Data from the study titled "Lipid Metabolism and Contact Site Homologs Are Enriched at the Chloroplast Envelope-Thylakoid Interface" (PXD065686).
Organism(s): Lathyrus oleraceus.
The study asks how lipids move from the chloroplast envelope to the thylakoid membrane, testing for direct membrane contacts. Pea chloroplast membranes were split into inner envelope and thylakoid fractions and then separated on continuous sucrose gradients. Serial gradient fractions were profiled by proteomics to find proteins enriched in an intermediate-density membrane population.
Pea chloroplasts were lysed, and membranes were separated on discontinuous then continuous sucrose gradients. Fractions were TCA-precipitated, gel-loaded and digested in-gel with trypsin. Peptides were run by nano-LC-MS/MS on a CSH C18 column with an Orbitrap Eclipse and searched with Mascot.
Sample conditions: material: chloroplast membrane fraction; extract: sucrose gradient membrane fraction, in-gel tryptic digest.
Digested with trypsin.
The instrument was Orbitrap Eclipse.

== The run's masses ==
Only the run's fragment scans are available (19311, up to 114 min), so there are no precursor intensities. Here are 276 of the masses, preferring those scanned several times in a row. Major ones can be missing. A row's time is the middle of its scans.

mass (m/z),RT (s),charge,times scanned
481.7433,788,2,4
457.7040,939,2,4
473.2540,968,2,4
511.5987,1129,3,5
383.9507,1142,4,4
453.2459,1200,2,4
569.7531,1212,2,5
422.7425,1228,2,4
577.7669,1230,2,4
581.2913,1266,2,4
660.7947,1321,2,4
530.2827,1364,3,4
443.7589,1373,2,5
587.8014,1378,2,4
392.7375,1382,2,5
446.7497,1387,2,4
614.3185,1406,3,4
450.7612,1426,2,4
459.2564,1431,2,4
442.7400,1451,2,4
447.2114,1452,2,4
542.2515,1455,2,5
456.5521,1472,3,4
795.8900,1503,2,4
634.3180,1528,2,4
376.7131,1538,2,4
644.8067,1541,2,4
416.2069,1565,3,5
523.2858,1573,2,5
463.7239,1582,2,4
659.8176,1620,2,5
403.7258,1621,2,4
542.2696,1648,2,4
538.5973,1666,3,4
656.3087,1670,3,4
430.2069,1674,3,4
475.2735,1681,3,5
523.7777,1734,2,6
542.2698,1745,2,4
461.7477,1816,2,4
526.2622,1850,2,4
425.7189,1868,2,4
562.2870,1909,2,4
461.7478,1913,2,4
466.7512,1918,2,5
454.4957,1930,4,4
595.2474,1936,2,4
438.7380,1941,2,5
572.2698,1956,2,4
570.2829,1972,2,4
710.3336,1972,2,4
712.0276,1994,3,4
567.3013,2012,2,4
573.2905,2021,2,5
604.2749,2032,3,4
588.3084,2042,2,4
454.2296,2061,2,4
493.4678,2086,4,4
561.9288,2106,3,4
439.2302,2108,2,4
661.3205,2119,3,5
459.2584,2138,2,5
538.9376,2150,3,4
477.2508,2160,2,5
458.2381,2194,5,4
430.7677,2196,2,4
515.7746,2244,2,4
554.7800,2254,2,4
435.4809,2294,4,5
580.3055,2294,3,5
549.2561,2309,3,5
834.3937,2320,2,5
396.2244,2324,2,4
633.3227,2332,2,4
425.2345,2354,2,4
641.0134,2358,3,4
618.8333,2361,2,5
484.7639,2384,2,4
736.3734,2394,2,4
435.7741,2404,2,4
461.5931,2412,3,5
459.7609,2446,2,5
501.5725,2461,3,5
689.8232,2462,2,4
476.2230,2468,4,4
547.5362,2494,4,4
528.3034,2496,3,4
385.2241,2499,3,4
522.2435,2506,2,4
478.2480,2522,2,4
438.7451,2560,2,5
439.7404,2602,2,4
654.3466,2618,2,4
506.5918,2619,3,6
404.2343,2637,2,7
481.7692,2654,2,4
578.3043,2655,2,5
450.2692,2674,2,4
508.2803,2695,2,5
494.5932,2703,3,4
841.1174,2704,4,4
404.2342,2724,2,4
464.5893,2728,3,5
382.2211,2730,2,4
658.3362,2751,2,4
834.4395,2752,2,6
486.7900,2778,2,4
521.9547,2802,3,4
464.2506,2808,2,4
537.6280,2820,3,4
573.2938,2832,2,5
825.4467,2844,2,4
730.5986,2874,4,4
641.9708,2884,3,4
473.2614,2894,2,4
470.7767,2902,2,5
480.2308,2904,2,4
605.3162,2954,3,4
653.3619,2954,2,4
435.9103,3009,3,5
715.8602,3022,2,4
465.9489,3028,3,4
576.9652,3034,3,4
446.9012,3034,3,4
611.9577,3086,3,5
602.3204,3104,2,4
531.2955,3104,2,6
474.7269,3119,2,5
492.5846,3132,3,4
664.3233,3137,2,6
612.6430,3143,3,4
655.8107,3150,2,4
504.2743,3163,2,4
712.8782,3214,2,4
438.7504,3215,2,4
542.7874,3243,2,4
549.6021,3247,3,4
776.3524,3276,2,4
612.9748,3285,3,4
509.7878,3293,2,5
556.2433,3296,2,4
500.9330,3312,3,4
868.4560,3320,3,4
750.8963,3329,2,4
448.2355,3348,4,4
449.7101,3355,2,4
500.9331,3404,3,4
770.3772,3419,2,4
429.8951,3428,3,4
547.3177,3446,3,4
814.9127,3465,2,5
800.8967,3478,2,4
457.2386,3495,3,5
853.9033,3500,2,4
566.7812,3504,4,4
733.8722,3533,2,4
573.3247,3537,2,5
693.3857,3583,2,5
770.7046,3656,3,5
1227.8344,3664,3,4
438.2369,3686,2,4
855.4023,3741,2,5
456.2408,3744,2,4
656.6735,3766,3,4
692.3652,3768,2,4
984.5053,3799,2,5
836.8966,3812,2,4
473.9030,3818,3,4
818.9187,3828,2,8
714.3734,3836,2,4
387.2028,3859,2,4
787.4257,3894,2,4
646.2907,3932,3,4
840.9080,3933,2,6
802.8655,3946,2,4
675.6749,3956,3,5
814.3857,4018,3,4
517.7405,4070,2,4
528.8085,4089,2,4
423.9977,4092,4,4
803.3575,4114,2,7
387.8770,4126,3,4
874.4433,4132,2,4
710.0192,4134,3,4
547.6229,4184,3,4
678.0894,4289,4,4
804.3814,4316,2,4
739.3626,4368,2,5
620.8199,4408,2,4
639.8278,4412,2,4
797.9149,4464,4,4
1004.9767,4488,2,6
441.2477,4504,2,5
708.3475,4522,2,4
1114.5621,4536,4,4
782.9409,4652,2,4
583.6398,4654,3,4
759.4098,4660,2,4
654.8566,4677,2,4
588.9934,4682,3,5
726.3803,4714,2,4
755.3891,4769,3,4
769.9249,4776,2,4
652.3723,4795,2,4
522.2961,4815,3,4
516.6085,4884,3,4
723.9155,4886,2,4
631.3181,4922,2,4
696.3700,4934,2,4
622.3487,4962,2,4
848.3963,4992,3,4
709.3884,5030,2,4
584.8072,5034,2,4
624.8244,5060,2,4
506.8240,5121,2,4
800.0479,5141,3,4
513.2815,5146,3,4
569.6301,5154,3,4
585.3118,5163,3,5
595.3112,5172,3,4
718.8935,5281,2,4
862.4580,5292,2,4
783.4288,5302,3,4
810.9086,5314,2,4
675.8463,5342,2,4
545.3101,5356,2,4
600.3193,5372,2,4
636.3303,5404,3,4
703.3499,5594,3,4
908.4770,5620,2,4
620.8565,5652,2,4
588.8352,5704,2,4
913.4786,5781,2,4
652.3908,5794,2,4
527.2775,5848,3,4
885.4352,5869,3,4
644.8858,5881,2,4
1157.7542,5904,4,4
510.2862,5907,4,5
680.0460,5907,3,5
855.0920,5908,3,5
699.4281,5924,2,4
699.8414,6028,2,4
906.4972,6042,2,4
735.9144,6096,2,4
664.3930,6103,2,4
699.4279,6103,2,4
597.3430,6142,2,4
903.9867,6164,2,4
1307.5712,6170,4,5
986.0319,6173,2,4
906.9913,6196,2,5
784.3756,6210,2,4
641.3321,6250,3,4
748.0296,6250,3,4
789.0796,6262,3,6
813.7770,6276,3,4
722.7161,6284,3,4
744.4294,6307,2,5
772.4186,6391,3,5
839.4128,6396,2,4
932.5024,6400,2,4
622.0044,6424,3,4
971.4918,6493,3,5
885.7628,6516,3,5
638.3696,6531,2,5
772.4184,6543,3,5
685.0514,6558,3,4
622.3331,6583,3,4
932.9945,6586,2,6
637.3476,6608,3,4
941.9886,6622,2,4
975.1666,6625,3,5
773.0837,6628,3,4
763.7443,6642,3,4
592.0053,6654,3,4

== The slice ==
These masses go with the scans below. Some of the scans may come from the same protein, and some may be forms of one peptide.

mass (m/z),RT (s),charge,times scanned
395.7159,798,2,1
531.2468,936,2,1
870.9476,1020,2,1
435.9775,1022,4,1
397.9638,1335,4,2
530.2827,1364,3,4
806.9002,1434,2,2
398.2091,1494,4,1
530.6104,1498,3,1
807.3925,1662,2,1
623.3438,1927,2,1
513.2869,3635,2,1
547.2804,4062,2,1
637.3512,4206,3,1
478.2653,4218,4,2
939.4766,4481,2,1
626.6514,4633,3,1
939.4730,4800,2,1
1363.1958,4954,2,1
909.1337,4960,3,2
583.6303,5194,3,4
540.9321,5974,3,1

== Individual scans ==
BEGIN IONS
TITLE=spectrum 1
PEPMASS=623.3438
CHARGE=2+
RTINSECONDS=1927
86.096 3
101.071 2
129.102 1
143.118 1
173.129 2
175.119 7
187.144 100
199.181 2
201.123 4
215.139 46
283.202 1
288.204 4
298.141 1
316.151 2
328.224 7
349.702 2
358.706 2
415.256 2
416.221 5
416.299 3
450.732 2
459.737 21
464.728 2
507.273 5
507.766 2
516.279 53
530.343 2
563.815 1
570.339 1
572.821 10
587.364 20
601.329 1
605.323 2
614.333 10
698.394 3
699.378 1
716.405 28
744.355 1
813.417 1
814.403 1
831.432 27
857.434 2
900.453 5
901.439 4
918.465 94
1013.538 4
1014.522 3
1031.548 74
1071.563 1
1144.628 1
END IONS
Ranking:
1) TLLSDEGNKIR - secure
Peaks accounted for: 86.096 Imm-L/I; 173.129 LS-28 internal; 175.119 y1; 187.144 a2; 201.123 LS internal; 215.139 b2; 288.204 y2; 298.141 LSD-18 internal; 316.151 LSD internal; 328.224 b3; 349.702 y6-18^2; 358.706 y6^2; 415.256 b4; 416.221 y7^2; 416.299 y3; 450.732 y8-18^2; 459.737 y8^2; 507.273 y9-18^2; 507.766 y9-17^2; 516.279 y9^2; 530.343 y4; 563.815 y10-18^2; 570.339 y5-17; 572.821 y10^2; 587.364 y5; 698.394 y6-18; 699.378 y6-17; 716.405 y6; 813.417 y7-18; 814.403 y7-17; 831.432 y7; 900.453 y8-18; 901.439 y8-17; 918.465 y8; 1013.538 y9-18; 1014.522 y9-17; 1031.548 y9; 1071.563 b10; 1144.628 y10

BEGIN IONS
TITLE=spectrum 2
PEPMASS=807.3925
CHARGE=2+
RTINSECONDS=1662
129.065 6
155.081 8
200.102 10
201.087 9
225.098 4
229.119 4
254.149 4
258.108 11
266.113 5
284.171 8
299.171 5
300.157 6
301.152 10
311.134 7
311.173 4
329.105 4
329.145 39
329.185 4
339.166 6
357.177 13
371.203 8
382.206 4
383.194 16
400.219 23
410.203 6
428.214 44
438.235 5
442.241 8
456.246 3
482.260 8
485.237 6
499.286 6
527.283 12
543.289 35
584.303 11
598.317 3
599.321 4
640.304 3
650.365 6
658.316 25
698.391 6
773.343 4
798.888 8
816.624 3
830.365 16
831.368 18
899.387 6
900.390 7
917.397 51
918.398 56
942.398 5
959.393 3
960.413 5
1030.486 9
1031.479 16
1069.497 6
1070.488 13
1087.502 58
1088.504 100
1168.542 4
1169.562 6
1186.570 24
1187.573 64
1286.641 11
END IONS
Ranking:
1) AGAEVVGISGDN(+0.98)TASHK - secure
Peaks accounted for: 129.065 b2; 200.102 b3; 201.087 AE internal; 225.098 SH internal; 229.119 EV internal; 258.108 GAE internal; 284.171 y2; 300.157 AEV internal; 301.152 a4; 311.134 b4-18; 329.145 b4; 357.177 GAEV internal; 371.203 y3; 400.219 a5; 410.203 b5-18; 428.214 b5; 442.241 y4; 499.286 a6; 527.283 b6; 543.289 y5; 584.303 b7; 640.304 y6-18; 658.316 y6; 773.343 y7; 830.365 y8; 899.387 y9-18; 917.397 y9; 918.398 y9 iso1; 1030.486 y10; 1069.497 y11-18; 1087.502 y11; 1186.570 y12

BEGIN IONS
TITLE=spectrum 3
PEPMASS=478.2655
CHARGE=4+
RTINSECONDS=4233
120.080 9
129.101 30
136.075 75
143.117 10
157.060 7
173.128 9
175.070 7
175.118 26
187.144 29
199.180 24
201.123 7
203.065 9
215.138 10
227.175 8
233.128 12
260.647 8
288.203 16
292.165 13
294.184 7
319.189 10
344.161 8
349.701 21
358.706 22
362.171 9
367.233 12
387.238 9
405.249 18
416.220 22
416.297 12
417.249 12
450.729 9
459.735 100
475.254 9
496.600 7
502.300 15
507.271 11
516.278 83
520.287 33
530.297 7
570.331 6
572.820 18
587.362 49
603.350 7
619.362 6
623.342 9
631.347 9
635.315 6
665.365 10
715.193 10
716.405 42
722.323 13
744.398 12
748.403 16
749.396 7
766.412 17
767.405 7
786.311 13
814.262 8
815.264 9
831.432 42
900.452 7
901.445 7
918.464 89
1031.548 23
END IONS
Relative to scan 1, the neutral mass is about 664.36 Da heavier. Recurring here: that scan's y6^2, y7, y7^2, y8, y8^2, y9, y9^2 and y10^2.
Ranking:
1) YKLPYTLLSDEGNKIR - secure
Peaks accounted for: 136.075 Imm-Y; 173.128 LS-28 internal; 175.070 SD-28 internal; 175.118 y1; 187.144 TL-28 internal; 199.180 LL-28 internal; 201.123 LS internal; 203.065 SD internal; 215.138 TL internal; 227.175 LL internal; 288.203 y2; 292.165 b2; 294.184 y5^2; 344.161 PYT-18 internal; 349.701 y6-18^2; 358.706 y6^2; 362.171 PYT internal; 387.238 b3-18; 405.249 b3; 416.220 y7^2; 416.297 y3; 450.729 y8-18^2; 459.735 y8^2; 475.254 LPYT internal; 502.300 b4; 507.271 y9-18^2; 516.278 y9^2; 570.331 y5-17; 572.820 y10^2; 587.362 y5; 623.342 y11^2; 665.365 b5; 716.405 y6; 744.398 y13-18^2; 748.403 b6-18; 766.412 b6; 831.432 y7; 900.452 y8-18; 901.445 y8-17; 918.464 y8; 1031.548 y9

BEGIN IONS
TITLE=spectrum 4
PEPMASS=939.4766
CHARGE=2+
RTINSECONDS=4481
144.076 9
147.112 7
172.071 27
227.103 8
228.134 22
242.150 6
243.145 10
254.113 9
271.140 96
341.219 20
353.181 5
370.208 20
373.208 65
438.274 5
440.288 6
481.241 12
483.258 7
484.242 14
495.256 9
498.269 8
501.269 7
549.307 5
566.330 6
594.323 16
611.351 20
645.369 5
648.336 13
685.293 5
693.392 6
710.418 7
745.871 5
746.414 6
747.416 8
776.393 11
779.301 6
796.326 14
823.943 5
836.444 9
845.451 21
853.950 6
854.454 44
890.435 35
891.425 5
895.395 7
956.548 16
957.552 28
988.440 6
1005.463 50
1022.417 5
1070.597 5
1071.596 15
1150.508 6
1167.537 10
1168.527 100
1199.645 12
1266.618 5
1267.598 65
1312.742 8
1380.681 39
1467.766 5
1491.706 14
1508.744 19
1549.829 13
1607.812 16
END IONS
Ranking:
1) NGVVQLVYN(+0.98)NQFQPEK - favoured
2) NGVVQLVYNN(+0.98)QFQPEK - outside chance
These differ only in where the modification sits.
Fragments explained for the leading candidate: 144.076 a2; 147.112 y1; 172.071 b2; 227.103 PE internal; 228.134 VQ internal; 242.150 QL internal; 243.145 a3; 254.113 b3-17; 271.140 b3; 341.219 VQL internal; 353.181 b4-17; 370.208 b4; 373.208 y3; 440.288 VVQL internal; 481.241 b5-17; 483.258 y4-18; 484.242 y4-17; 498.269 b5; 501.269 y4; 594.323 b6-17; 611.351 b6; 648.336 y5; 693.392 b7-17; 710.418 b7; 745.871 y12-18^2; 776.393 y6; 853.950 y14^2; 890.435 y7; 988.440 y8-17; 1005.463 y8; 1150.508 y9-18; 1168.527 y9; 1267.598 y10; 1380.681 y11; 1491.706 y12-17; 1508.744 y12; 1607.812 y13

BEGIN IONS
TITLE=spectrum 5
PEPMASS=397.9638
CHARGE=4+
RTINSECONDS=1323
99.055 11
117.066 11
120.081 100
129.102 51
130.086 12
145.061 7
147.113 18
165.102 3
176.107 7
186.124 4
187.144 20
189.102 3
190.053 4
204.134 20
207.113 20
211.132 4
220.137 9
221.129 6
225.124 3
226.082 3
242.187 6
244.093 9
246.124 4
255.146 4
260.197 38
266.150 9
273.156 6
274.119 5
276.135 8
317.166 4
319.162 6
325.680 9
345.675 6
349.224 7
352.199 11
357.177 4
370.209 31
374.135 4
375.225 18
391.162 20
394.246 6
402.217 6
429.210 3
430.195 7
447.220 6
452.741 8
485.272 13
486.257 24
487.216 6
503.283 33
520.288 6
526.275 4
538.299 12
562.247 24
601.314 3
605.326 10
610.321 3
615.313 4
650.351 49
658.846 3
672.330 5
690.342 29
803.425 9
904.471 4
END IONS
Ranking:
1) GSKPPAFTLKDQDGK - secure
Peaks accounted for: 117.066 a2; 120.081 Imm-F; 129.102 y1-18; 130.086 y1-17; 145.061 b2; 147.113 y1; 186.124 y2-18; 204.134 y2; 242.187 LK internal; 244.093 DQ internal; 255.146 b3-18; 266.150 PPA internal; 273.156 b3; 319.162 y3; 345.675 y6^2; 352.199 b4-18; 370.209 b4; 394.246 KPPA internal; 402.217 y7^2; 429.210 y4-18; 430.195 y4-17; 447.220 y4; 452.741 y8^2; 485.272 LKDQ internal; 487.216 KDQD internal; 520.288 b6-18; 526.275 y9^2; 538.299 b6; 562.247 y5; 601.314 y11-18^2; 610.321 y11^2; 658.846 y12^2; 672.330 y6-18; 690.342 y6; 803.425 y7; 904.471 y8

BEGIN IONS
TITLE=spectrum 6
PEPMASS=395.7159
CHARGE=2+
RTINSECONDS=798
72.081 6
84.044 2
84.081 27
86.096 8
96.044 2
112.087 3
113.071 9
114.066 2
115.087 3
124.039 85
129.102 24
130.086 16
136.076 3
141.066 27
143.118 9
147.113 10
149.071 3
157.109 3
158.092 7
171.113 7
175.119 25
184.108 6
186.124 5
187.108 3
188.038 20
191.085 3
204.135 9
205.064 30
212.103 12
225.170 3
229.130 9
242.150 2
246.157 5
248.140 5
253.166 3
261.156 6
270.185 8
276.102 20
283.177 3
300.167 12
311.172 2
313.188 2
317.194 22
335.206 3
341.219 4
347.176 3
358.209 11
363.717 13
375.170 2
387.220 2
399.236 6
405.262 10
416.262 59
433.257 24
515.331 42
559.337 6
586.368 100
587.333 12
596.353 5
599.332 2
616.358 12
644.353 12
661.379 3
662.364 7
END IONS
Ranking:
1) GM(+15.99)AVVAAR - secure
Peaks accounted for: 72.081 Imm-V; 112.087 Imm-R-17; 141.066 b2-64; 143.118 AV-28 internal; 157.109 y1-18; 158.092 y1-17; 171.113 AV internal; 175.119 y1; 205.064 b2; 212.103 b3-64; 229.130 y2-17; 242.150 VAA internal; 246.157 y2; 276.102 b3; 300.167 y3-17; 311.172 b4-64; 317.194 y3; 341.219 AVVA internal; 347.176 a4; 363.717 precursor-64^2; 375.170 b4; 399.236 y4-17; 416.262 y4; 515.331 y5; 586.368 y6
Likely interfering peptide: RLYPGGK (2+, m/z 395.73): 147.113 y1; 204.135 y2; 261.156 y3; 358.209 y4; 433.257 b3; 587.333 b5; 644.353 b6

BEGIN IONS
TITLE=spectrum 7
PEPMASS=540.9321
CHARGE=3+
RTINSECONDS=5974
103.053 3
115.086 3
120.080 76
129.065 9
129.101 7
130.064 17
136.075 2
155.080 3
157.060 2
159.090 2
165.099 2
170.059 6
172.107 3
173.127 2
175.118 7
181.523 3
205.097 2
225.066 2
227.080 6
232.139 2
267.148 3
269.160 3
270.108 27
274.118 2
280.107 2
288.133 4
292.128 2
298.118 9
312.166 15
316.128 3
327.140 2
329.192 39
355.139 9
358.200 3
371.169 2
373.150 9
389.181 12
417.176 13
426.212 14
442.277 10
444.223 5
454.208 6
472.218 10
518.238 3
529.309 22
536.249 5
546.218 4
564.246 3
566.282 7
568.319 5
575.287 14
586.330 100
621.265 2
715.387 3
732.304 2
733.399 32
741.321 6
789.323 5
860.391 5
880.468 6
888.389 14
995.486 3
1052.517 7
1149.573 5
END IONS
Ranking:
1) EWGVPGDFFGSLPGR - secure
Peaks accounted for: 120.080 Imm-F; 155.080 PG internal; 159.090 Imm-W; 165.099 y3^2; 175.118 y1; 205.097 FG internal; 232.139 y2; 270.108 PGD internal; 274.118 FGS-18 internal; 288.133 a2; 292.128 FGS internal; 298.118 b2-18; 312.166 y3-17; 316.128 b2; 329.192 y3; 355.139 b3-18; 358.200 y7-18^2; 373.150 b3; 417.176 PGDF internal; 442.277 y4; 444.223 a4; 454.208 b4-18; 472.218 b4; 529.309 y5; 564.246 PGDFF internal; 566.282 y11-18^2; 568.319 y6-18; 575.287 y11^2; 586.330 y6; 621.265 PGDFFG internal; 715.387 y7-18; 733.399 y7; 741.321 b7; 860.391 a8; 880.468 y8; 888.389 b8; 995.486 y9; 1052.517 y10; 1149.573 y11

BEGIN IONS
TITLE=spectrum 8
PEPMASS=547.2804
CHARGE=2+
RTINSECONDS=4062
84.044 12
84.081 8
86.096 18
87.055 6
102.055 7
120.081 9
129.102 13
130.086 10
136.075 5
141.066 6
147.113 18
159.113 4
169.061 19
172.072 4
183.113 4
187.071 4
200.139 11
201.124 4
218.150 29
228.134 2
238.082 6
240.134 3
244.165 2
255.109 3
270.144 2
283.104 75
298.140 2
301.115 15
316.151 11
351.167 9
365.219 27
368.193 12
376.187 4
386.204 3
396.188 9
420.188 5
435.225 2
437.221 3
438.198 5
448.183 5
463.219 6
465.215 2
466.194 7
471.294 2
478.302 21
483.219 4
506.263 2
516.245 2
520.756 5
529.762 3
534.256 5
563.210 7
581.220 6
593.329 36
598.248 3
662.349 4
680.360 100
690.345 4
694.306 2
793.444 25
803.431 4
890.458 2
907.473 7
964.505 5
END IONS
Ranking:
1) EGNLSDLFAK - secure
Peaks accounted for: 84.044 Imm-E-18; 84.081 Imm-K-17; 86.096 Imm-L/I; 87.055 Imm-N; 102.055 a1; 120.081 Imm-F; 129.102 y1-18; 130.086 y1-17; 147.113 y1; 169.061 b2-18; 172.072 GN internal; 187.071 b2; 200.139 y2-18; 201.124 y2-17; 218.150 y2; 228.134 NL internal; 283.104 b3-18; 298.140 LSD-18 internal; 301.115 b3; 316.151 LSD internal; 365.219 y3; 376.187 DLF internal; 396.188 b4-18; 463.219 SDLF internal; 478.302 y4; 483.219 b5-18; 593.329 y5; 598.248 b6-18; 662.349 y6-18; 680.360 y6; 793.444 y7; 890.458 y8-17; 964.505 y9

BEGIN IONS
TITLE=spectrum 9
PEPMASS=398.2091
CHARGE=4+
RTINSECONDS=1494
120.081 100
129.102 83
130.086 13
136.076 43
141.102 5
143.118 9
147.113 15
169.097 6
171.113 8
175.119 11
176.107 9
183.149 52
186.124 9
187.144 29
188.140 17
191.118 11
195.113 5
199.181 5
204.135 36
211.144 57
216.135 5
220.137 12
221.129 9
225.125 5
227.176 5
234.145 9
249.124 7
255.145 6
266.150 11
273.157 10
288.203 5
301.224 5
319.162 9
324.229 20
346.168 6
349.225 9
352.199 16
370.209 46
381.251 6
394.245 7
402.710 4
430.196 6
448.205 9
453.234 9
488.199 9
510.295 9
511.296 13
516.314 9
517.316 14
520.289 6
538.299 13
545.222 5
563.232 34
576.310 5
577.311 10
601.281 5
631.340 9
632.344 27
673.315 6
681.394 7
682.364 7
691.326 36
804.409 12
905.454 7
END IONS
Relative to scan 5, the neutral mass is about 0.98 Da heavier. Recurring here: scan 5's b3, b4, b6, y1, y2 and y3. Shifted by that mass, divided by the ion's charge: that scan's y4 to 448.205, y5 to 563.232, y6 to 691.326, y6^2 to 346.168, y7 to 804.409.
Ranking:
1) GSKPPAFTLKDQ(+0.98)DGK - secure
Peaks accounted for: 120.081 Imm-F; 129.102 y1-18; 130.086 y1-17; 141.102 PA-28 internal; 147.113 y1; 169.097 PA internal; 186.124 y2-18; 188.140 SK-28 internal; 195.113 PP internal; 204.135 y2; 216.135 SK internal; 221.129 FT-28 internal; 249.124 FT internal; 255.145 b3-18; 266.150 PPA internal; 273.157 b3; 319.162 y3; 346.168 y6^2; 352.199 b4-18; 370.209 b4; 394.245 KPPA internal; 402.710 y7^2; 430.196 y4-18; 448.205 y4; 453.234 y8^2; 488.199 KDQ(+0.98)D internal; 520.289 b6-18; 538.299 b6; 545.222 y5-18; 563.232 y5; 673.315 y6-18; 691.326 y6; 804.409 y7; 905.454 y8

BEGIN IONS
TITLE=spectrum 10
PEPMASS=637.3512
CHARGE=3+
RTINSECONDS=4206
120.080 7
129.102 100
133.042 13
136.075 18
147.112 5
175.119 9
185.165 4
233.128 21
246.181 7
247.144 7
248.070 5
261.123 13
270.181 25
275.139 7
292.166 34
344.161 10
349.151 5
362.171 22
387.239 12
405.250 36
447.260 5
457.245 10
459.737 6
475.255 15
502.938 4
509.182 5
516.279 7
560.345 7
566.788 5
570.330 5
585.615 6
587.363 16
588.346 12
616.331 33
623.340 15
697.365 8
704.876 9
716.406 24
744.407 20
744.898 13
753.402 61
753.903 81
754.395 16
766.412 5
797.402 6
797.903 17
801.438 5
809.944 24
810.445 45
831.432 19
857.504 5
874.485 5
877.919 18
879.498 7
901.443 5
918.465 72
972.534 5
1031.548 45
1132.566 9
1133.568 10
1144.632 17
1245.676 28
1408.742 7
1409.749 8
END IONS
The same neutral mass as scan 3, at another charge and at about the same time. The peaks in common include that scan's y5, y6, y7, y8, y8^2, y9, y9^2 and y11^2.
Ranking:
1) YKLPYTLLSDEGNKIR - secure
Peaks accounted for: 136.075 Imm-Y; 175.119 y1; 233.128 PY-28 internal; 261.123 PY internal; 275.139 b2-17; 292.166 b2; 344.161 PYT-18 internal; 362.171 PYT internal; 387.239 b3-18; 405.250 b3; 459.737 y8^2; 475.255 LPYT internal; 516.279 y9^2; 570.330 y5-17; 587.363 y5; 623.340 y11^2; 704.876 y12^2; 716.406 y6; 753.402 y13^2; 753.903 y13^2 iso1; 766.412 b6; 801.438 y14-17^2; 809.944 y14^2; 810.445 y14^2 iso1; 831.432 y7; 879.498 b7; 901.443 y8-17; 918.465 y8; 1031.548 y9; 1144.632 y10; 1245.676 y11; 1408.742 y12; 1409.749 y12 iso1
Likely interfering peptide: GVC(+57.02)SNFLC(+57.02)DLKPGSEVK (3+, m/z 637.31): 147.112 y1; 246.181 y2; 616.331 y6; 857.504 y8; 972.534 y9; 1132.566 y10

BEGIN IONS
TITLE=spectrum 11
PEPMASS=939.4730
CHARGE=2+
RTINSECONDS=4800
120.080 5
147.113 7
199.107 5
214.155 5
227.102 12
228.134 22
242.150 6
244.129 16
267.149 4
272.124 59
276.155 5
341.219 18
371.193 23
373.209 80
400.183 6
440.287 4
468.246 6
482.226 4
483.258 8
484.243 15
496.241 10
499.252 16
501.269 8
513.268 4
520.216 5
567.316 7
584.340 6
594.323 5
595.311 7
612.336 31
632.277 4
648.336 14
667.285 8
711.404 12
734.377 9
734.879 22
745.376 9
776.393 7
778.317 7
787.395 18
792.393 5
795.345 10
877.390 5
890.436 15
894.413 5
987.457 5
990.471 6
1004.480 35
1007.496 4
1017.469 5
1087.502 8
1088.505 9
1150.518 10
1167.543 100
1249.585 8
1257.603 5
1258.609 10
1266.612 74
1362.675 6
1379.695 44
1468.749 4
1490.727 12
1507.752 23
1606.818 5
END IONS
Ranking:
1) N(+0.98)GVVQLVYNNQFQPEK - probable
Peaks accounted for: 120.080 Imm-F; 147.113 y1; 199.107 PE-28 internal; 214.155 QL-28 internal; 227.102 PE internal; 228.134 VQ internal; 242.150 QL internal; 244.129 a3; 272.124 b3; 276.155 y2; 341.219 VQL internal; 371.193 b4; 373.209 y3; 440.287 VVQL internal; 482.226 b5-17; 483.258 y4-18; 484.243 y4-17; 499.252 b5; 501.269 y4; 520.216 YNNQ internal; 584.340 a6; 594.323 b6-18; 595.311 b6-17; 612.336 b6; 648.336 y5; 711.404 b7; 745.376 y12-18^2; 776.393 y6; 890.436 y7; 987.457 y8-17; 1004.480 y8; 1150.518 y9-17; 1167.543 y9; 1249.585 y10-17; 1266.612 y10; 1362.675 y11-17; 1379.695 y11; 1490.727 y12-17; 1507.752 y12; 1606.818 y13

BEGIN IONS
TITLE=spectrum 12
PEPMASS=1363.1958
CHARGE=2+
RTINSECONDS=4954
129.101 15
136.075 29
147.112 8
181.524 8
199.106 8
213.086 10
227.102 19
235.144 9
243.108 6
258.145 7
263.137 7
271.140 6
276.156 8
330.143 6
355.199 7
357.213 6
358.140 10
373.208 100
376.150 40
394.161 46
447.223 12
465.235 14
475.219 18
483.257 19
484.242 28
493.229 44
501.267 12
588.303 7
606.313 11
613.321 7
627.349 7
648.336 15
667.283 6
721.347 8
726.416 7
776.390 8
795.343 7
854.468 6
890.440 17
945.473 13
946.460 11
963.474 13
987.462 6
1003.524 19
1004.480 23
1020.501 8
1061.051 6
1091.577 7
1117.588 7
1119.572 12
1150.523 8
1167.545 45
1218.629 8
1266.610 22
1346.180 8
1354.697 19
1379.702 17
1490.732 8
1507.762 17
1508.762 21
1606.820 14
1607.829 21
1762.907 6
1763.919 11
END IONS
Against scan 11, the neutral mass is about 847.45 Da heavier. Recurring here: that scan's y6, y7, y8, y9, y10, y11, y12 and y13. Shifted by that mass: that scan's b3 to 1119.572 (b10 here), b4 to 1218.629 (b11 here).
Ranking:
1) ETYVIDKNGVVQLVYNNQFQPEK - secure
Peaks accounted for: 129.101 y1-18; 136.075 Imm-Y; 147.112 y1; 199.106 PE-28 internal; 213.086 b2-18; 227.102 PE internal; 235.144 YV-28 internal; 243.108 NQ internal; 258.145 y2-18; 263.137 YV internal; 271.140 NGV internal; 276.156 y2; 355.199 y3-18; 357.213 IDK internal; 373.208 y3; 376.150 b3-18; 394.161 b3; 465.235 a4; 475.219 b4-18; 483.257 y4-18; 484.242 y4-17; 493.229 b4; 501.267 y4; 588.303 b5-18; 606.313 b5; 648.336 y5; 721.347 b6; 776.390 y6; 890.440 y7; 945.473 b8-18; 946.460 b8-17; 963.474 b8; 987.462 y8-17; 1004.480 y8; 1020.501 b9; 1091.577 a10; 1119.572 b10; 1150.523 y9-17; 1167.545 y9; 1218.629 b11; 1266.610 y10; 1354.697 precursor-17^2; 1379.702 y11; 1490.732 y12-17; 1507.762 y12; 1508.762 y12 iso1; 1606.820 y13; 1607.829 y13 iso1; 1762.907 y15; 1763.919 y15 iso1

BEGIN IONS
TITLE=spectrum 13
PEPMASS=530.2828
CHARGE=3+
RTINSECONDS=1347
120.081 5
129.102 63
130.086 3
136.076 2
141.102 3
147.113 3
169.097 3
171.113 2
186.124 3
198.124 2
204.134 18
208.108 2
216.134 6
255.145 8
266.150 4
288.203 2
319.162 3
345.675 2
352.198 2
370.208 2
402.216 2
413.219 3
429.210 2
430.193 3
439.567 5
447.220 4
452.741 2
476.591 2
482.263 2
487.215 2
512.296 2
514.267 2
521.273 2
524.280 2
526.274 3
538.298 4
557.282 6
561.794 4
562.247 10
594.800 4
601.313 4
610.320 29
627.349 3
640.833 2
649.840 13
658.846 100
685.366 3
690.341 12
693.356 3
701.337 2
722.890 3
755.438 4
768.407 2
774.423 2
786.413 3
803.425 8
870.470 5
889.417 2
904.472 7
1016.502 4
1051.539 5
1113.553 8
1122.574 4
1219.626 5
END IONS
The same neutral mass as scan 5, at another charge and at about the same time. Recurring here: scan 5's y6^2, y7, y7^2, y8, y8^2, y9^2, y11^2 and y12^2.
Ranking:
1) GSKPPAFTLKDQDGK - secure
Peaks accounted for: 120.081 Imm-F; 129.102 y1-18; 130.086 y1-17; 141.102 PA-28 internal; 147.113 y1; 169.097 PA internal; 186.124 y2-18; 198.124 SK-18 internal; 204.134 y2; 216.134 SK internal; 255.145 b3-18; 266.150 PPA internal; 319.162 y3; 345.675 y6^2; 352.198 b4-18; 370.208 b4; 402.216 y7^2; 413.219 PPAF internal; 429.210 y4-18; 430.193 y4-17; 439.567 y12^3; 447.220 y4; 452.741 y8^2; 482.263 y13^3; 487.215 KDQD internal; 514.267 PPAFT internal; 521.273 b6-17; 524.280 precursor-18^3; 526.274 y9^2; 538.298 b6; 561.794 y10^2; 562.247 y5; 601.313 y11-18^2; 610.320 y11^2; 627.349 PPAFTL internal; 649.840 y12-18^2; 658.846 y12^2; 685.366 b7; 690.341 y6; 693.356 b13^2; 722.890 y13^2; 768.407 b8-18; 786.413 b8; 803.425 y7; 904.472 y8; 1051.539 y9; 1122.574 y10; 1219.626 y11

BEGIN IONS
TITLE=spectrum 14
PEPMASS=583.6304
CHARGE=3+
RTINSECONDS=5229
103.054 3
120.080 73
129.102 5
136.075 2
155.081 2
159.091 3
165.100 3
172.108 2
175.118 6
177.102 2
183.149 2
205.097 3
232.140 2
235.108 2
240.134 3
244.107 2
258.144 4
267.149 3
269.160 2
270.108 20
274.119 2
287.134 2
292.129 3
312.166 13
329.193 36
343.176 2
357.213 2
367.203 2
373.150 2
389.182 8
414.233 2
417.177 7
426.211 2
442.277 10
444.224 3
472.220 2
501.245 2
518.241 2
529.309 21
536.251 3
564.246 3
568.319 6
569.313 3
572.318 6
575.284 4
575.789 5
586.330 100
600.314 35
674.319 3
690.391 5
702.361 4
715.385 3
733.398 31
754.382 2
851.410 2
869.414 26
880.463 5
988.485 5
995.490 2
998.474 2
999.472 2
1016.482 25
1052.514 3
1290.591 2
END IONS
Against scan 7, this peptide measures about 128.09 Da heavier. Recurring here: scan 7's y4, y5, y6, y7, y8, y9, y10 and y11^2. Moved by the same mass: scan 7's b2 to 444.224 (b3 here), b3 to 501.245 (b4 here), b4 to 600.314 (b5 here), b7 to 869.414 (b8 here), b8 to 1016.482 (b9 here).
Ranking:
1) KEWGVPGDFFGSLPGR - secure
Peaks accounted for: 120.080 Imm-F; 155.081 PG internal; 159.091 Imm-W; 165.100 y3^2; 175.118 y1; 177.102 FG-28 internal; 205.097 FG internal; 232.140 y2; 240.134 b2-18; 244.107 WG internal; 258.144 b2; 270.108 PGD internal; 274.119 FGS-18 internal; 292.129 FGS internal; 312.166 y3-17; 329.193 y3; 343.176 WGV internal; 367.203 y7^2; 373.150 EWG internal; 417.177 PGDF internal; 426.211 b3-18; 442.277 y4; 444.224 b3; 472.220 EWGV internal; 501.245 b4; 529.309 y5; 564.246 PGDFF internal; 568.319 y6-18; 572.318 a5; 575.284 y11^2; 575.789 y11^2 iso1; 586.330 y6; 600.314 b5; 715.385 y7-18; 733.398 y7; 754.382 b7; 851.410 b8-18; 869.414 b8; 880.463 y8; 988.485 a9; 995.490 y9; 998.474 b9-18; 999.472 b9-18 iso1; 1016.482 b9; 1052.514 y10

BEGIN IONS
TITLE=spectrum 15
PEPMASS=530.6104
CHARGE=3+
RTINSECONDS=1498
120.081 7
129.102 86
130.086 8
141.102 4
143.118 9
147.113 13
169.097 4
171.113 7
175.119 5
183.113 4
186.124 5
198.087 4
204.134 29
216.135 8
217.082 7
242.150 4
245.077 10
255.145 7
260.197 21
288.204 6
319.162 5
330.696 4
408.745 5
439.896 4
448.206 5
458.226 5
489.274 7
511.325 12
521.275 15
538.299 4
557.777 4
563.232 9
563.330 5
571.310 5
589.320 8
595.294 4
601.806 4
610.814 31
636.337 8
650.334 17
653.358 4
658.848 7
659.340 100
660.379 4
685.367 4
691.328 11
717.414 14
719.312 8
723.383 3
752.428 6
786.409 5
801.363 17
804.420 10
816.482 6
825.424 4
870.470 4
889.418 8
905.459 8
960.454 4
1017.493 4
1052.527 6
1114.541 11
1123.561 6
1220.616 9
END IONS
Same neutral mass as scan 9, in a different charge state and at about the same time. The peaks in common include scan 9's b6, y1, y2, y3, y4, y5, y6 and y8.
Ranking:
1) GSKPPAFTLKDQ(+0.98)DGK - secure
Peaks accounted for: 120.081 Imm-F; 129.102 y1-18; 130.086 y1-17; 141.102 PA-28 internal; 147.113 y1; 169.097 PA internal; 186.124 y2-18; 204.134 y2; 216.135 SK internal; 217.082 DQ(+0.98)-28 internal; 245.077 DQ(+0.98) internal; 255.145 b3-18; 319.162 y3; 439.896 y12^3; 448.206 y4; 521.275 b6-17; 538.299 b6; 563.232 y5; 601.806 y11-18^2; 610.814 y11^2; 636.337 b12^2; 650.334 y12-18^2; 659.340 y12^2; 685.367 b7; 691.328 y6; 723.383 y13^2; 786.409 b8; 905.459 y8; 1052.527 y9; 1123.561 y10; 1220.616 y11

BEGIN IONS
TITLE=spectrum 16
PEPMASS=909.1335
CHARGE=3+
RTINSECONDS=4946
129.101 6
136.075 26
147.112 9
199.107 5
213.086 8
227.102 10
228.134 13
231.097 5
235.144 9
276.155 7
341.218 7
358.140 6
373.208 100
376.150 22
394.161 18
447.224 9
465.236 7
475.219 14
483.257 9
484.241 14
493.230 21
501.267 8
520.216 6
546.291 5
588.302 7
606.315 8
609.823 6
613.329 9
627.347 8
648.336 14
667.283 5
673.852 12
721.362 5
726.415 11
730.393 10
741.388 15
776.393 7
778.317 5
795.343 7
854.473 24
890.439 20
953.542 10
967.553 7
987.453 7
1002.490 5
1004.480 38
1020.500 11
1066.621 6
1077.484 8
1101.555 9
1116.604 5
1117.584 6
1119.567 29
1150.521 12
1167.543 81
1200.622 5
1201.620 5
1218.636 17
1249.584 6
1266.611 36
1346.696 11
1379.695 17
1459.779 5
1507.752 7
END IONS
The same neutral mass as scan 12, at another charge and at about the same time. Shared peaks include scan 12's y5, y6, y7, y8, y9, y10, y11 and y12.
Ranking:
1) ETYVIDKNGVVQLVYNNQFQPEK - secure
Peaks accounted for: 129.101 y1-18; 136.075 Imm-Y; 147.112 y1; 199.107 PE-28 internal; 213.086 b2-18; 227.102 PE internal; 228.134 VQ internal; 231.097 b2; 276.155 y2; 341.218 VQL internal; 373.208 y3; 376.150 b3-18; 394.161 b3; 465.236 a4; 475.219 b4-18; 483.257 y4-18; 484.241 y4-17; 493.230 b4; 501.267 y4; 520.216 YNNQ internal; 588.302 b5-18; 606.315 b5; 609.823 b11^2; 648.336 y5; 673.852 b12^2; 730.393 b13^2; 776.393 y6; 890.439 y7; 987.453 y8-17; 1002.490 b9-18; 1004.480 y8; 1020.500 b9; 1101.555 b10-18; 1119.567 b10; 1150.521 y9-17; 1167.543 y9; 1200.622 b11-18; 1201.620 b11-17; 1218.636 b11; 1249.584 y10-17; 1266.611 y10; 1346.696 b12; 1379.695 y11; 1459.779 b13; 1507.752 y12

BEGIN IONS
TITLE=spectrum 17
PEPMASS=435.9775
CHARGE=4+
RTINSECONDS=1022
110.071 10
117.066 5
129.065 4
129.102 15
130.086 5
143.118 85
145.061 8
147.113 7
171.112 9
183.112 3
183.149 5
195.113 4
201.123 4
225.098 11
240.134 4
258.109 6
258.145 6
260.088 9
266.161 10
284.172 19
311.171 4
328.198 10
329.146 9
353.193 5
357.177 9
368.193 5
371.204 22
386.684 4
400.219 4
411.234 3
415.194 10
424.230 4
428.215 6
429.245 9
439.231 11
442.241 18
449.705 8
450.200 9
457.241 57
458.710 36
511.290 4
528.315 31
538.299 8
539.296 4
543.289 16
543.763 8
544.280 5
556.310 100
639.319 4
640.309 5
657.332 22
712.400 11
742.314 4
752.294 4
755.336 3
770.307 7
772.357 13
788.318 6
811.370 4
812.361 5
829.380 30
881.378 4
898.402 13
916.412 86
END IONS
Compared with scan 2, the neutral mass is about 127.11 Da heavier. The peaks in common include scan 2's y2, y3, y4 and y5.
Ranking:
1) KAGAEVVGISGDNTASHK - secure
Peaks accounted for: 110.071 Imm-H; 117.066 SG-28 internal; 129.065 AG internal; 129.102 y1-18; 130.086 y1-17; 143.118 GI-28 internal; 145.061 SG internal; 147.113 y1; 171.112 GI internal; 183.112 b2-17; 201.123 IS internal; 225.098 SH internal; 240.134 b3-17; 258.109 GAE internal; 258.145 GIS internal; 260.088 SGD internal; 266.161 y2-18; 284.172 y2; 311.171 b4-17; 328.198 b4; 329.146 AGAE internal; 353.193 y3-18; 357.177 GAEV internal; 371.204 y3; 386.684 y7^2; 415.194 y8^2; 424.230 y4-18; 429.245 a5; 439.231 b5-18; 442.241 y4; 449.705 y9-18^2; 450.200 y9-17^2; 457.241 b5; 458.710 y9^2; 528.315 a6; 538.299 b6-18; 543.289 y5; 543.763 y11^2; 556.310 b6; 639.319 y6-18; 640.309 y6-17; 657.332 y6; 712.400 b8; 755.336 y7-17; 772.357 y7; 811.370 y8-18; 812.361 y8-17; 829.380 y8; 898.402 y9-18; 916.412 y9

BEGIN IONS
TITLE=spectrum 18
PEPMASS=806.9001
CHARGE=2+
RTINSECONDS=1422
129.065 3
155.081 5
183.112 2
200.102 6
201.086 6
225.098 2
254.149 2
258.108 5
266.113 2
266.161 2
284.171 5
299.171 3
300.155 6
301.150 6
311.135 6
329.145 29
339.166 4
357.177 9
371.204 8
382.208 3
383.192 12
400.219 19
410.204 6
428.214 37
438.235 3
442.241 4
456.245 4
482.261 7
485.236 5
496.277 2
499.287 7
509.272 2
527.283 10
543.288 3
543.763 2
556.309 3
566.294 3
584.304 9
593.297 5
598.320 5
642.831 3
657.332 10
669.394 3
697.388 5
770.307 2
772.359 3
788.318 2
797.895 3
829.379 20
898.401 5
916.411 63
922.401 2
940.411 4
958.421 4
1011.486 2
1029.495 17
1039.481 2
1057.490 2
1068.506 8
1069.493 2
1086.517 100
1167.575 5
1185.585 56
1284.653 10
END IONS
Relative to scan 2, this peptide measures about 0.98 Da lighter. The peaks in common include scan 2's b4, b5, b6, b7, y2, y3, y4 and y5. Shifted by that mass: scan 2's y6 to 657.332, y7 to 772.359, y8 to 829.379, y9 to 916.411, y10 to 1029.495.
Ranking:
1) AGAEVVGISGDNTASHK - secure
Peaks accounted for: 129.065 b2; 200.102 b3; 201.086 AE internal; 225.098 SH internal; 258.108 GAE internal; 266.161 y2-18; 284.171 y2; 300.155 AEV internal; 301.150 a4; 311.135 b4-18; 329.145 b4; 357.177 GAEV internal; 371.204 y3; 400.219 a5; 410.204 b5-18; 428.214 b5; 442.241 y4; 499.287 a6; 509.272 b6-18; 527.283 b6; 543.288 y5; 543.763 y11^2; 556.309 a7; 566.294 b7-18; 584.304 b7; 593.297 y12^2; 642.831 y13^2; 657.332 y6; 669.394 a8; 697.388 b8; 772.359 y7; 797.895 precursor-18^2; 829.379 y8; 898.401 y9-18; 916.411 y9; 1011.486 y10-18; 1029.495 y10; 1068.506 y11-18; 1069.493 y11-17; 1086.517 y11; 1167.575 y12-18; 1185.585 y12; 1284.653 y13

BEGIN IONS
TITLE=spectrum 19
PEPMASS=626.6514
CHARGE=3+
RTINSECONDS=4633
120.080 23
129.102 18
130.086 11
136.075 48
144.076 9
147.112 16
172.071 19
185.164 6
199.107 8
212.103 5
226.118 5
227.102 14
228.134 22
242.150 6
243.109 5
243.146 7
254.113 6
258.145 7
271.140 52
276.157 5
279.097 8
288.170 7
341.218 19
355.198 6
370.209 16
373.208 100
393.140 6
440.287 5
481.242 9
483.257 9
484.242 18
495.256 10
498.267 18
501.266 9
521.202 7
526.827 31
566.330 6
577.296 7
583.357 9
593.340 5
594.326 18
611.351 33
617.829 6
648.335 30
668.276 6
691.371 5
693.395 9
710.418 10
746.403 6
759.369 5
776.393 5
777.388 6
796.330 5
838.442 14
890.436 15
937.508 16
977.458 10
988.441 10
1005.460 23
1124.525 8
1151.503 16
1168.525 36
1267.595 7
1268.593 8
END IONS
The same neutral mass as scan 11, at another charge, but 3 min earlier. A modification may sit on another residue here, which would move the fragments between the two sites. The peaks in common include scan 11's y1, y2, y3, y4, y5, y6 and y7.
Ranking:
1) NGVVQLVYN(+0.98)NQFQPEK - probable
2) NGVVQLVYNN(+0.98)QFQPEK - outside chance
These differ only in where the modification sits.
Fragments explained for the leading candidate: 120.080 Imm-F; 129.102 y1-18; 130.086 y1-17; 136.075 Imm-Y; 144.076 a2; 147.112 y1; 172.071 b2; 199.107 PE-28 internal; 226.118 QP internal; 227.102 PE internal; 228.134 VQ internal; 242.150 QL internal; 243.109 NQ internal; 243.146 a3; 254.113 b3-17; 258.145 y2-18; 271.140 b3; 276.157 y2; 279.097 YN(+0.98) internal; 341.218 VQL internal; 355.198 y3-18; 370.209 b4; 373.208 y3; 393.140 YN(+0.98)N internal; 440.287 VVQL internal; 481.242 b5-17; 483.257 y4-18; 484.242 y4-17; 498.267 b5; 501.266 y4; 521.202 YN(+0.98)NQ internal; 583.357 a6; 593.340 b6-18; 594.326 b6-17; 611.351 b6; 648.335 y5; 693.395 b7-17; 710.418 b7; 759.369 y6-17; 776.393 y6; 890.436 y7; 988.441 y8-17; 1005.460 y8; 1151.503 y9-17; 1168.525 y9; 1267.595 y10; 1268.593 y10 iso1

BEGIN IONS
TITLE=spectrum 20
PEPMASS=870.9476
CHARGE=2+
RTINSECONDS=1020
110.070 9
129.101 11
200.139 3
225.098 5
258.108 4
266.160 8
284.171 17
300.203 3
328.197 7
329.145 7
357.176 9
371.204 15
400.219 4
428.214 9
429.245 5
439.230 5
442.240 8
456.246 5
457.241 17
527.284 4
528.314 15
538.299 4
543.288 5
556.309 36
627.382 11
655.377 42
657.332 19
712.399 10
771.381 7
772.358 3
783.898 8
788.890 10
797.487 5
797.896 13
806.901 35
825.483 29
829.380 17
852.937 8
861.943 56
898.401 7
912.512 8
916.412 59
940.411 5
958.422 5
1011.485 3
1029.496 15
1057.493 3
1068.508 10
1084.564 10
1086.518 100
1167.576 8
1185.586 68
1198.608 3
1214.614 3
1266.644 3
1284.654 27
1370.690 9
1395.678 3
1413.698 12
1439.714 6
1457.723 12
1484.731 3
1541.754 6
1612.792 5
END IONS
The same neutral mass as scan 17, in a different charge state and at about the same time. The peaks in common include that scan's y2, y3, y4, y5, y6, y7, y8 and y9.
Ranking:
1) KAGAEVVGISGDNTASHK - secure
Peaks accounted for: 110.070 Imm-H; 129.101 y1-18; 200.139 b2; 225.098 SH internal; 258.108 GAE internal; 266.160 y2-18; 284.171 y2; 300.203 a4; 328.197 b4; 329.145 AGAE internal; 357.176 GAEV internal; 371.204 y3; 429.245 a5; 439.230 b5-18; 442.240 y4; 457.241 b5; 528.314 a6; 538.299 b6-18; 543.288 y5; 556.309 b6; 627.382 a7; 655.377 b7; 657.332 y6; 712.399 b8; 771.381 y16^2; 772.358 y7; 788.890 b17-18^2; 797.487 a9; 797.896 b17^2; 806.901 y17^2; 825.483 b9; 829.380 y8; 861.943 precursor-18^2; 898.401 y9-18; 912.512 b10; 916.412 y9; 1011.485 y10-18; 1029.496 y10; 1068.508 y11-18; 1084.564 b12; 1086.518 y11; 1167.576 y12-18; 1185.586 y12; 1198.608 b13; 1266.644 y13-18; 1284.654 y13; 1370.690 b15; 1395.678 y14-18; 1413.698 y14; 1439.714 b16-18; 1457.723 b16; 1484.731 y15; 1541.754 y16; 1612.792 y17

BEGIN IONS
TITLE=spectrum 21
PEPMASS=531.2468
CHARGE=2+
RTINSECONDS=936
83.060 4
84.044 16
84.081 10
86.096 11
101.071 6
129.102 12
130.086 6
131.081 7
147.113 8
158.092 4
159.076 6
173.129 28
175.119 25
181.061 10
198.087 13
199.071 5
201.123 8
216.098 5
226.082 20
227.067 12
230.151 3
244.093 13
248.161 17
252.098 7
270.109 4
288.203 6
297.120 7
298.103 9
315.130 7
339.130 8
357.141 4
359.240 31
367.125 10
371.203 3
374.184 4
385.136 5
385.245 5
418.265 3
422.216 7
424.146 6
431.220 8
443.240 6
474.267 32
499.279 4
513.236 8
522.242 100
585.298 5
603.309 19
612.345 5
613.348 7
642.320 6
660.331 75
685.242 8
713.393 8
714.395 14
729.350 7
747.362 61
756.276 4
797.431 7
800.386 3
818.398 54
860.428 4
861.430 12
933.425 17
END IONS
Ranking:
1) QDASGEDALR - secure
Peaks accounted for: 84.044 Imm-E-18; 86.096 Imm-L/I; 101.071 a1; 131.081 AS-28 internal; 158.092 y1-17; 159.076 AS internal; 175.119 y1; 216.098 a2; 226.082 b2-18; 227.067 b2-17; 244.093 b2; 288.203 y2; 297.120 b3-18; 298.103 b3-17; 315.130 b3; 359.240 y3; 374.184 y7^2; 385.136 b4-17; 474.267 y4; 522.242 precursor-18^2; 585.298 y5-18; 603.309 y5; 642.320 y6-18; 660.331 y6; 685.242 b7-18; 729.350 y7-18; 747.362 y7; 756.276 b8-18; 800.386 y8-18; 818.398 y8; 933.425 y9
Likely interfering peptide: SLM(+15.99)TGLASHK (2+, m/z 530.78): 147.113 y1; 201.123 b2; 371.203 y3; 612.345 y6; 713.393 y7; 860.428 y8

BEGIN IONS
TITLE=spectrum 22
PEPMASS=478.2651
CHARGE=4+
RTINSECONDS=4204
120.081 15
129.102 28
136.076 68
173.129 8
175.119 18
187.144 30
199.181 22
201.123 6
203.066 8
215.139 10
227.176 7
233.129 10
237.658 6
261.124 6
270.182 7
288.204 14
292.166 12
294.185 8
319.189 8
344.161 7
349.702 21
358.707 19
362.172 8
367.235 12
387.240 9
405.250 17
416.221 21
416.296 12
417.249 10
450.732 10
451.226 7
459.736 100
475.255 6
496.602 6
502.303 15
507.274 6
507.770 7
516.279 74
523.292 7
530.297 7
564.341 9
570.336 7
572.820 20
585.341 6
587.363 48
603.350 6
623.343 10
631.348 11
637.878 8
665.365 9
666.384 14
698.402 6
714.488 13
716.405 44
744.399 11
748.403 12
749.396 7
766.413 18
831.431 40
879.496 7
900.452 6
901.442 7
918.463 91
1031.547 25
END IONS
Same neutral mass as scan 10, in a different charge state and at about the same time. Shared peaks include scan 10's y5, y6, y7, y8, y8^2, y9, y9^2 and y11^2.
Ranking:
1) YKLPYTLLSDEGNKIR - secure
Peaks accounted for: 136.076 Imm-Y; 173.129 LS-28 internal; 175.119 y1; 187.144 TL-28 internal; 199.181 LL-28 internal; 201.123 LS internal; 203.066 SD internal; 215.139 TL internal; 227.176 LL internal; 233.129 PY-28 internal; 261.124 PY internal; 288.204 y2; 292.166 b2; 294.185 y5^2; 344.161 PYT-18 internal; 349.702 y6-18^2; 358.707 y6^2; 362.172 PYT internal; 387.240 b3-18; 405.250 b3; 416.221 y7^2; 416.296 y3; 450.732 y8-18^2; 451.226 y8-17^2; 459.736 y8^2; 475.255 LPYT internal; 502.303 b4; 507.274 y9-18^2; 507.770 y9-17^2; 516.279 y9^2; 570.336 y5-17; 572.820 y10^2; 587.363 y5; 623.343 y11^2; 665.365 b5; 716.405 y6; 744.399 y13-18^2; 748.403 b6-18; 766.413 b6; 831.431 y7; 879.496 b7; 900.452 y8-18; 901.442 y8-17; 918.463 y8; 1031.547 y9

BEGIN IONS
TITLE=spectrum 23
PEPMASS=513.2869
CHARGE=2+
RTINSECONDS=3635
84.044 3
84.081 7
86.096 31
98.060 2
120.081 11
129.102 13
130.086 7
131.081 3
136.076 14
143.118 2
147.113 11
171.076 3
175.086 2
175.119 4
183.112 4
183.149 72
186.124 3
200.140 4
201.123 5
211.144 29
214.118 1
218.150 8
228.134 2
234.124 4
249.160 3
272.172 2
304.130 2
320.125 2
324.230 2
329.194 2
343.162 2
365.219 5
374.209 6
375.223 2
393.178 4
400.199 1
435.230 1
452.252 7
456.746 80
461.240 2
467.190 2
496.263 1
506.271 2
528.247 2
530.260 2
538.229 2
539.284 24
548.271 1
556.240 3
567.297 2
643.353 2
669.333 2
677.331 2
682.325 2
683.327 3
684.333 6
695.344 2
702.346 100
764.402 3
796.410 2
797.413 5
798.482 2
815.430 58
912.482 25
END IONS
Ranking:
1) LPIYSSFAK - secure
Peaks accounted for: 84.081 Imm-K-17; 86.096 Imm-L/I; 120.081 Imm-F; 129.102 y1-18; 130.086 y1-17; 136.076 Imm-Y; 147.113 y1; 183.149 a2; 200.140 y2-18; 201.123 y2-17; 211.144 b2; 218.150 y2; 324.230 b3; 343.162 y6-17^2; 365.219 y3; 374.209 PIY internal; 393.178 SSFA internal; 452.252 y4; 456.746 y8^2; 461.240 PIYS internal; 539.284 y5; 548.271 PIYSS internal; 684.333 y6-18; 695.344 PIYSSF internal; 702.346 y6; 815.430 y7; 912.482 y8

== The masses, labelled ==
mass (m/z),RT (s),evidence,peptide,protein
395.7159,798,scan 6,GM(+15.99)AVVAAR,Protein root UVB sensitive 2 (A0A9D5B1Q2)
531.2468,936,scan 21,QDASGEDALR,Protein root UVB sensitive 2 (A0A9D5B1Q2)
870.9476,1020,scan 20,KAGAEVVGISGDNTASHK,"Peroxiredoxin Q, chloroplastic (A0A9D5AKE0)"
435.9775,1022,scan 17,KAGAEVVGISGDNTASHK,"Peroxiredoxin Q, chloroplastic (A0A9D5AKE0)"
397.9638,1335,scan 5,GSKPPAFTLKDQDGK,"Peroxiredoxin Q, chloroplastic (A0A9D5AKE0)"
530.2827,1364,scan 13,GSKPPAFTLKDQDGK,"Peroxiredoxin Q, chloroplastic (A0A9D5AKE0)"
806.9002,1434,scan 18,AGAEVVGISGDNTASHK,"Peroxiredoxin Q, chloroplastic (A0A9D5AKE0)"
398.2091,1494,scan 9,GSKPPAFTLKDQ(+0.98)DGK,"Peroxiredoxin Q, chloroplastic (A0A9D5AKE0)"
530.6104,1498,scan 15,GSKPPAFTLKDQ(+0.98)DGK,"Peroxiredoxin Q, chloroplastic (A0A9D5AKE0)"
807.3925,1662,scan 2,AGAEVVGISGDN(+0.98)TASHK,"Peroxiredoxin Q, chloroplastic (A0A9D5AKE0)"
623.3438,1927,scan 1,TLLSDEGNKIR,"Peroxiredoxin Q, chloroplastic (A0A9D5AKE0)"
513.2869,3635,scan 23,LPIYSSFAK,Protein root UVB sensitive 2 (A0A9D5B1Q2)
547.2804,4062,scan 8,EGNLSDLFAK,Protein root UVB sensitive 2 (A0A9D5B1Q2)
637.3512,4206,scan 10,YKLPYTLLSDEGNKIR,"Peroxiredoxin Q, chloroplastic (A0A9D5AKE0)"
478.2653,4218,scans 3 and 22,YKLPYTLLSDEGNKIR,"Peroxiredoxin Q, chloroplastic (A0A9D5AKE0)"
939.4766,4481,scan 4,NGVVQLVYN(+0.98)NQFQPEK (site uncertain),"Peroxiredoxin Q, chloroplastic (A0A9D5AKE0)"
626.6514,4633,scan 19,NGVVQLVYN(+0.98)NQFQPEK (site uncertain),"Peroxiredoxin Q, chloroplastic (A0A9D5AKE0)"
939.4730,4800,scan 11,N(+0.98)GVVQLVYNNQFQPEK,"Peroxiredoxin Q, chloroplastic (A0A9D5AKE0)"
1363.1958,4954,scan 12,ETYVIDKNGVVQLVYNNQFQPEK,"Peroxiredoxin Q, chloroplastic (A0A9D5AKE0)"
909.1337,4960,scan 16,ETYVIDKNGVVQLVYNNQFQPEK,"Peroxiredoxin Q, chloroplastic (A0A9D5AKE0)"
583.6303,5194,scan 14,KEWGVPGDFFGSLPGR,"Peroxiredoxin Q, chloroplastic (A0A9D5AKE0)"
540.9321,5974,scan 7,EWGVPGDFFGSLPGR,"Peroxiredoxin Q, chloroplastic (A0A9D5AKE0)"

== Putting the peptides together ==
- Scans 1, 2, 3, 4, 5, 7, 9, 10, 11, 12, 13, 14, 15, 16, 17, 18, 19, 20 and 22: 9 peptides of Peroxiredoxin Q, chloroplastic (KIW84_040684, A0A9D5AKE0). These scans cover residues 79-93, 134-151 and 157-211 of its 223 residues.
- Scans 6, 8, 21 and 23: 4 peptides of Protein root UVB sensitive 2 (KIW84_032055, A0A9D5B1Q2). These scans cover residues 174-181, 185-203 and 344-353 of its 414 residues.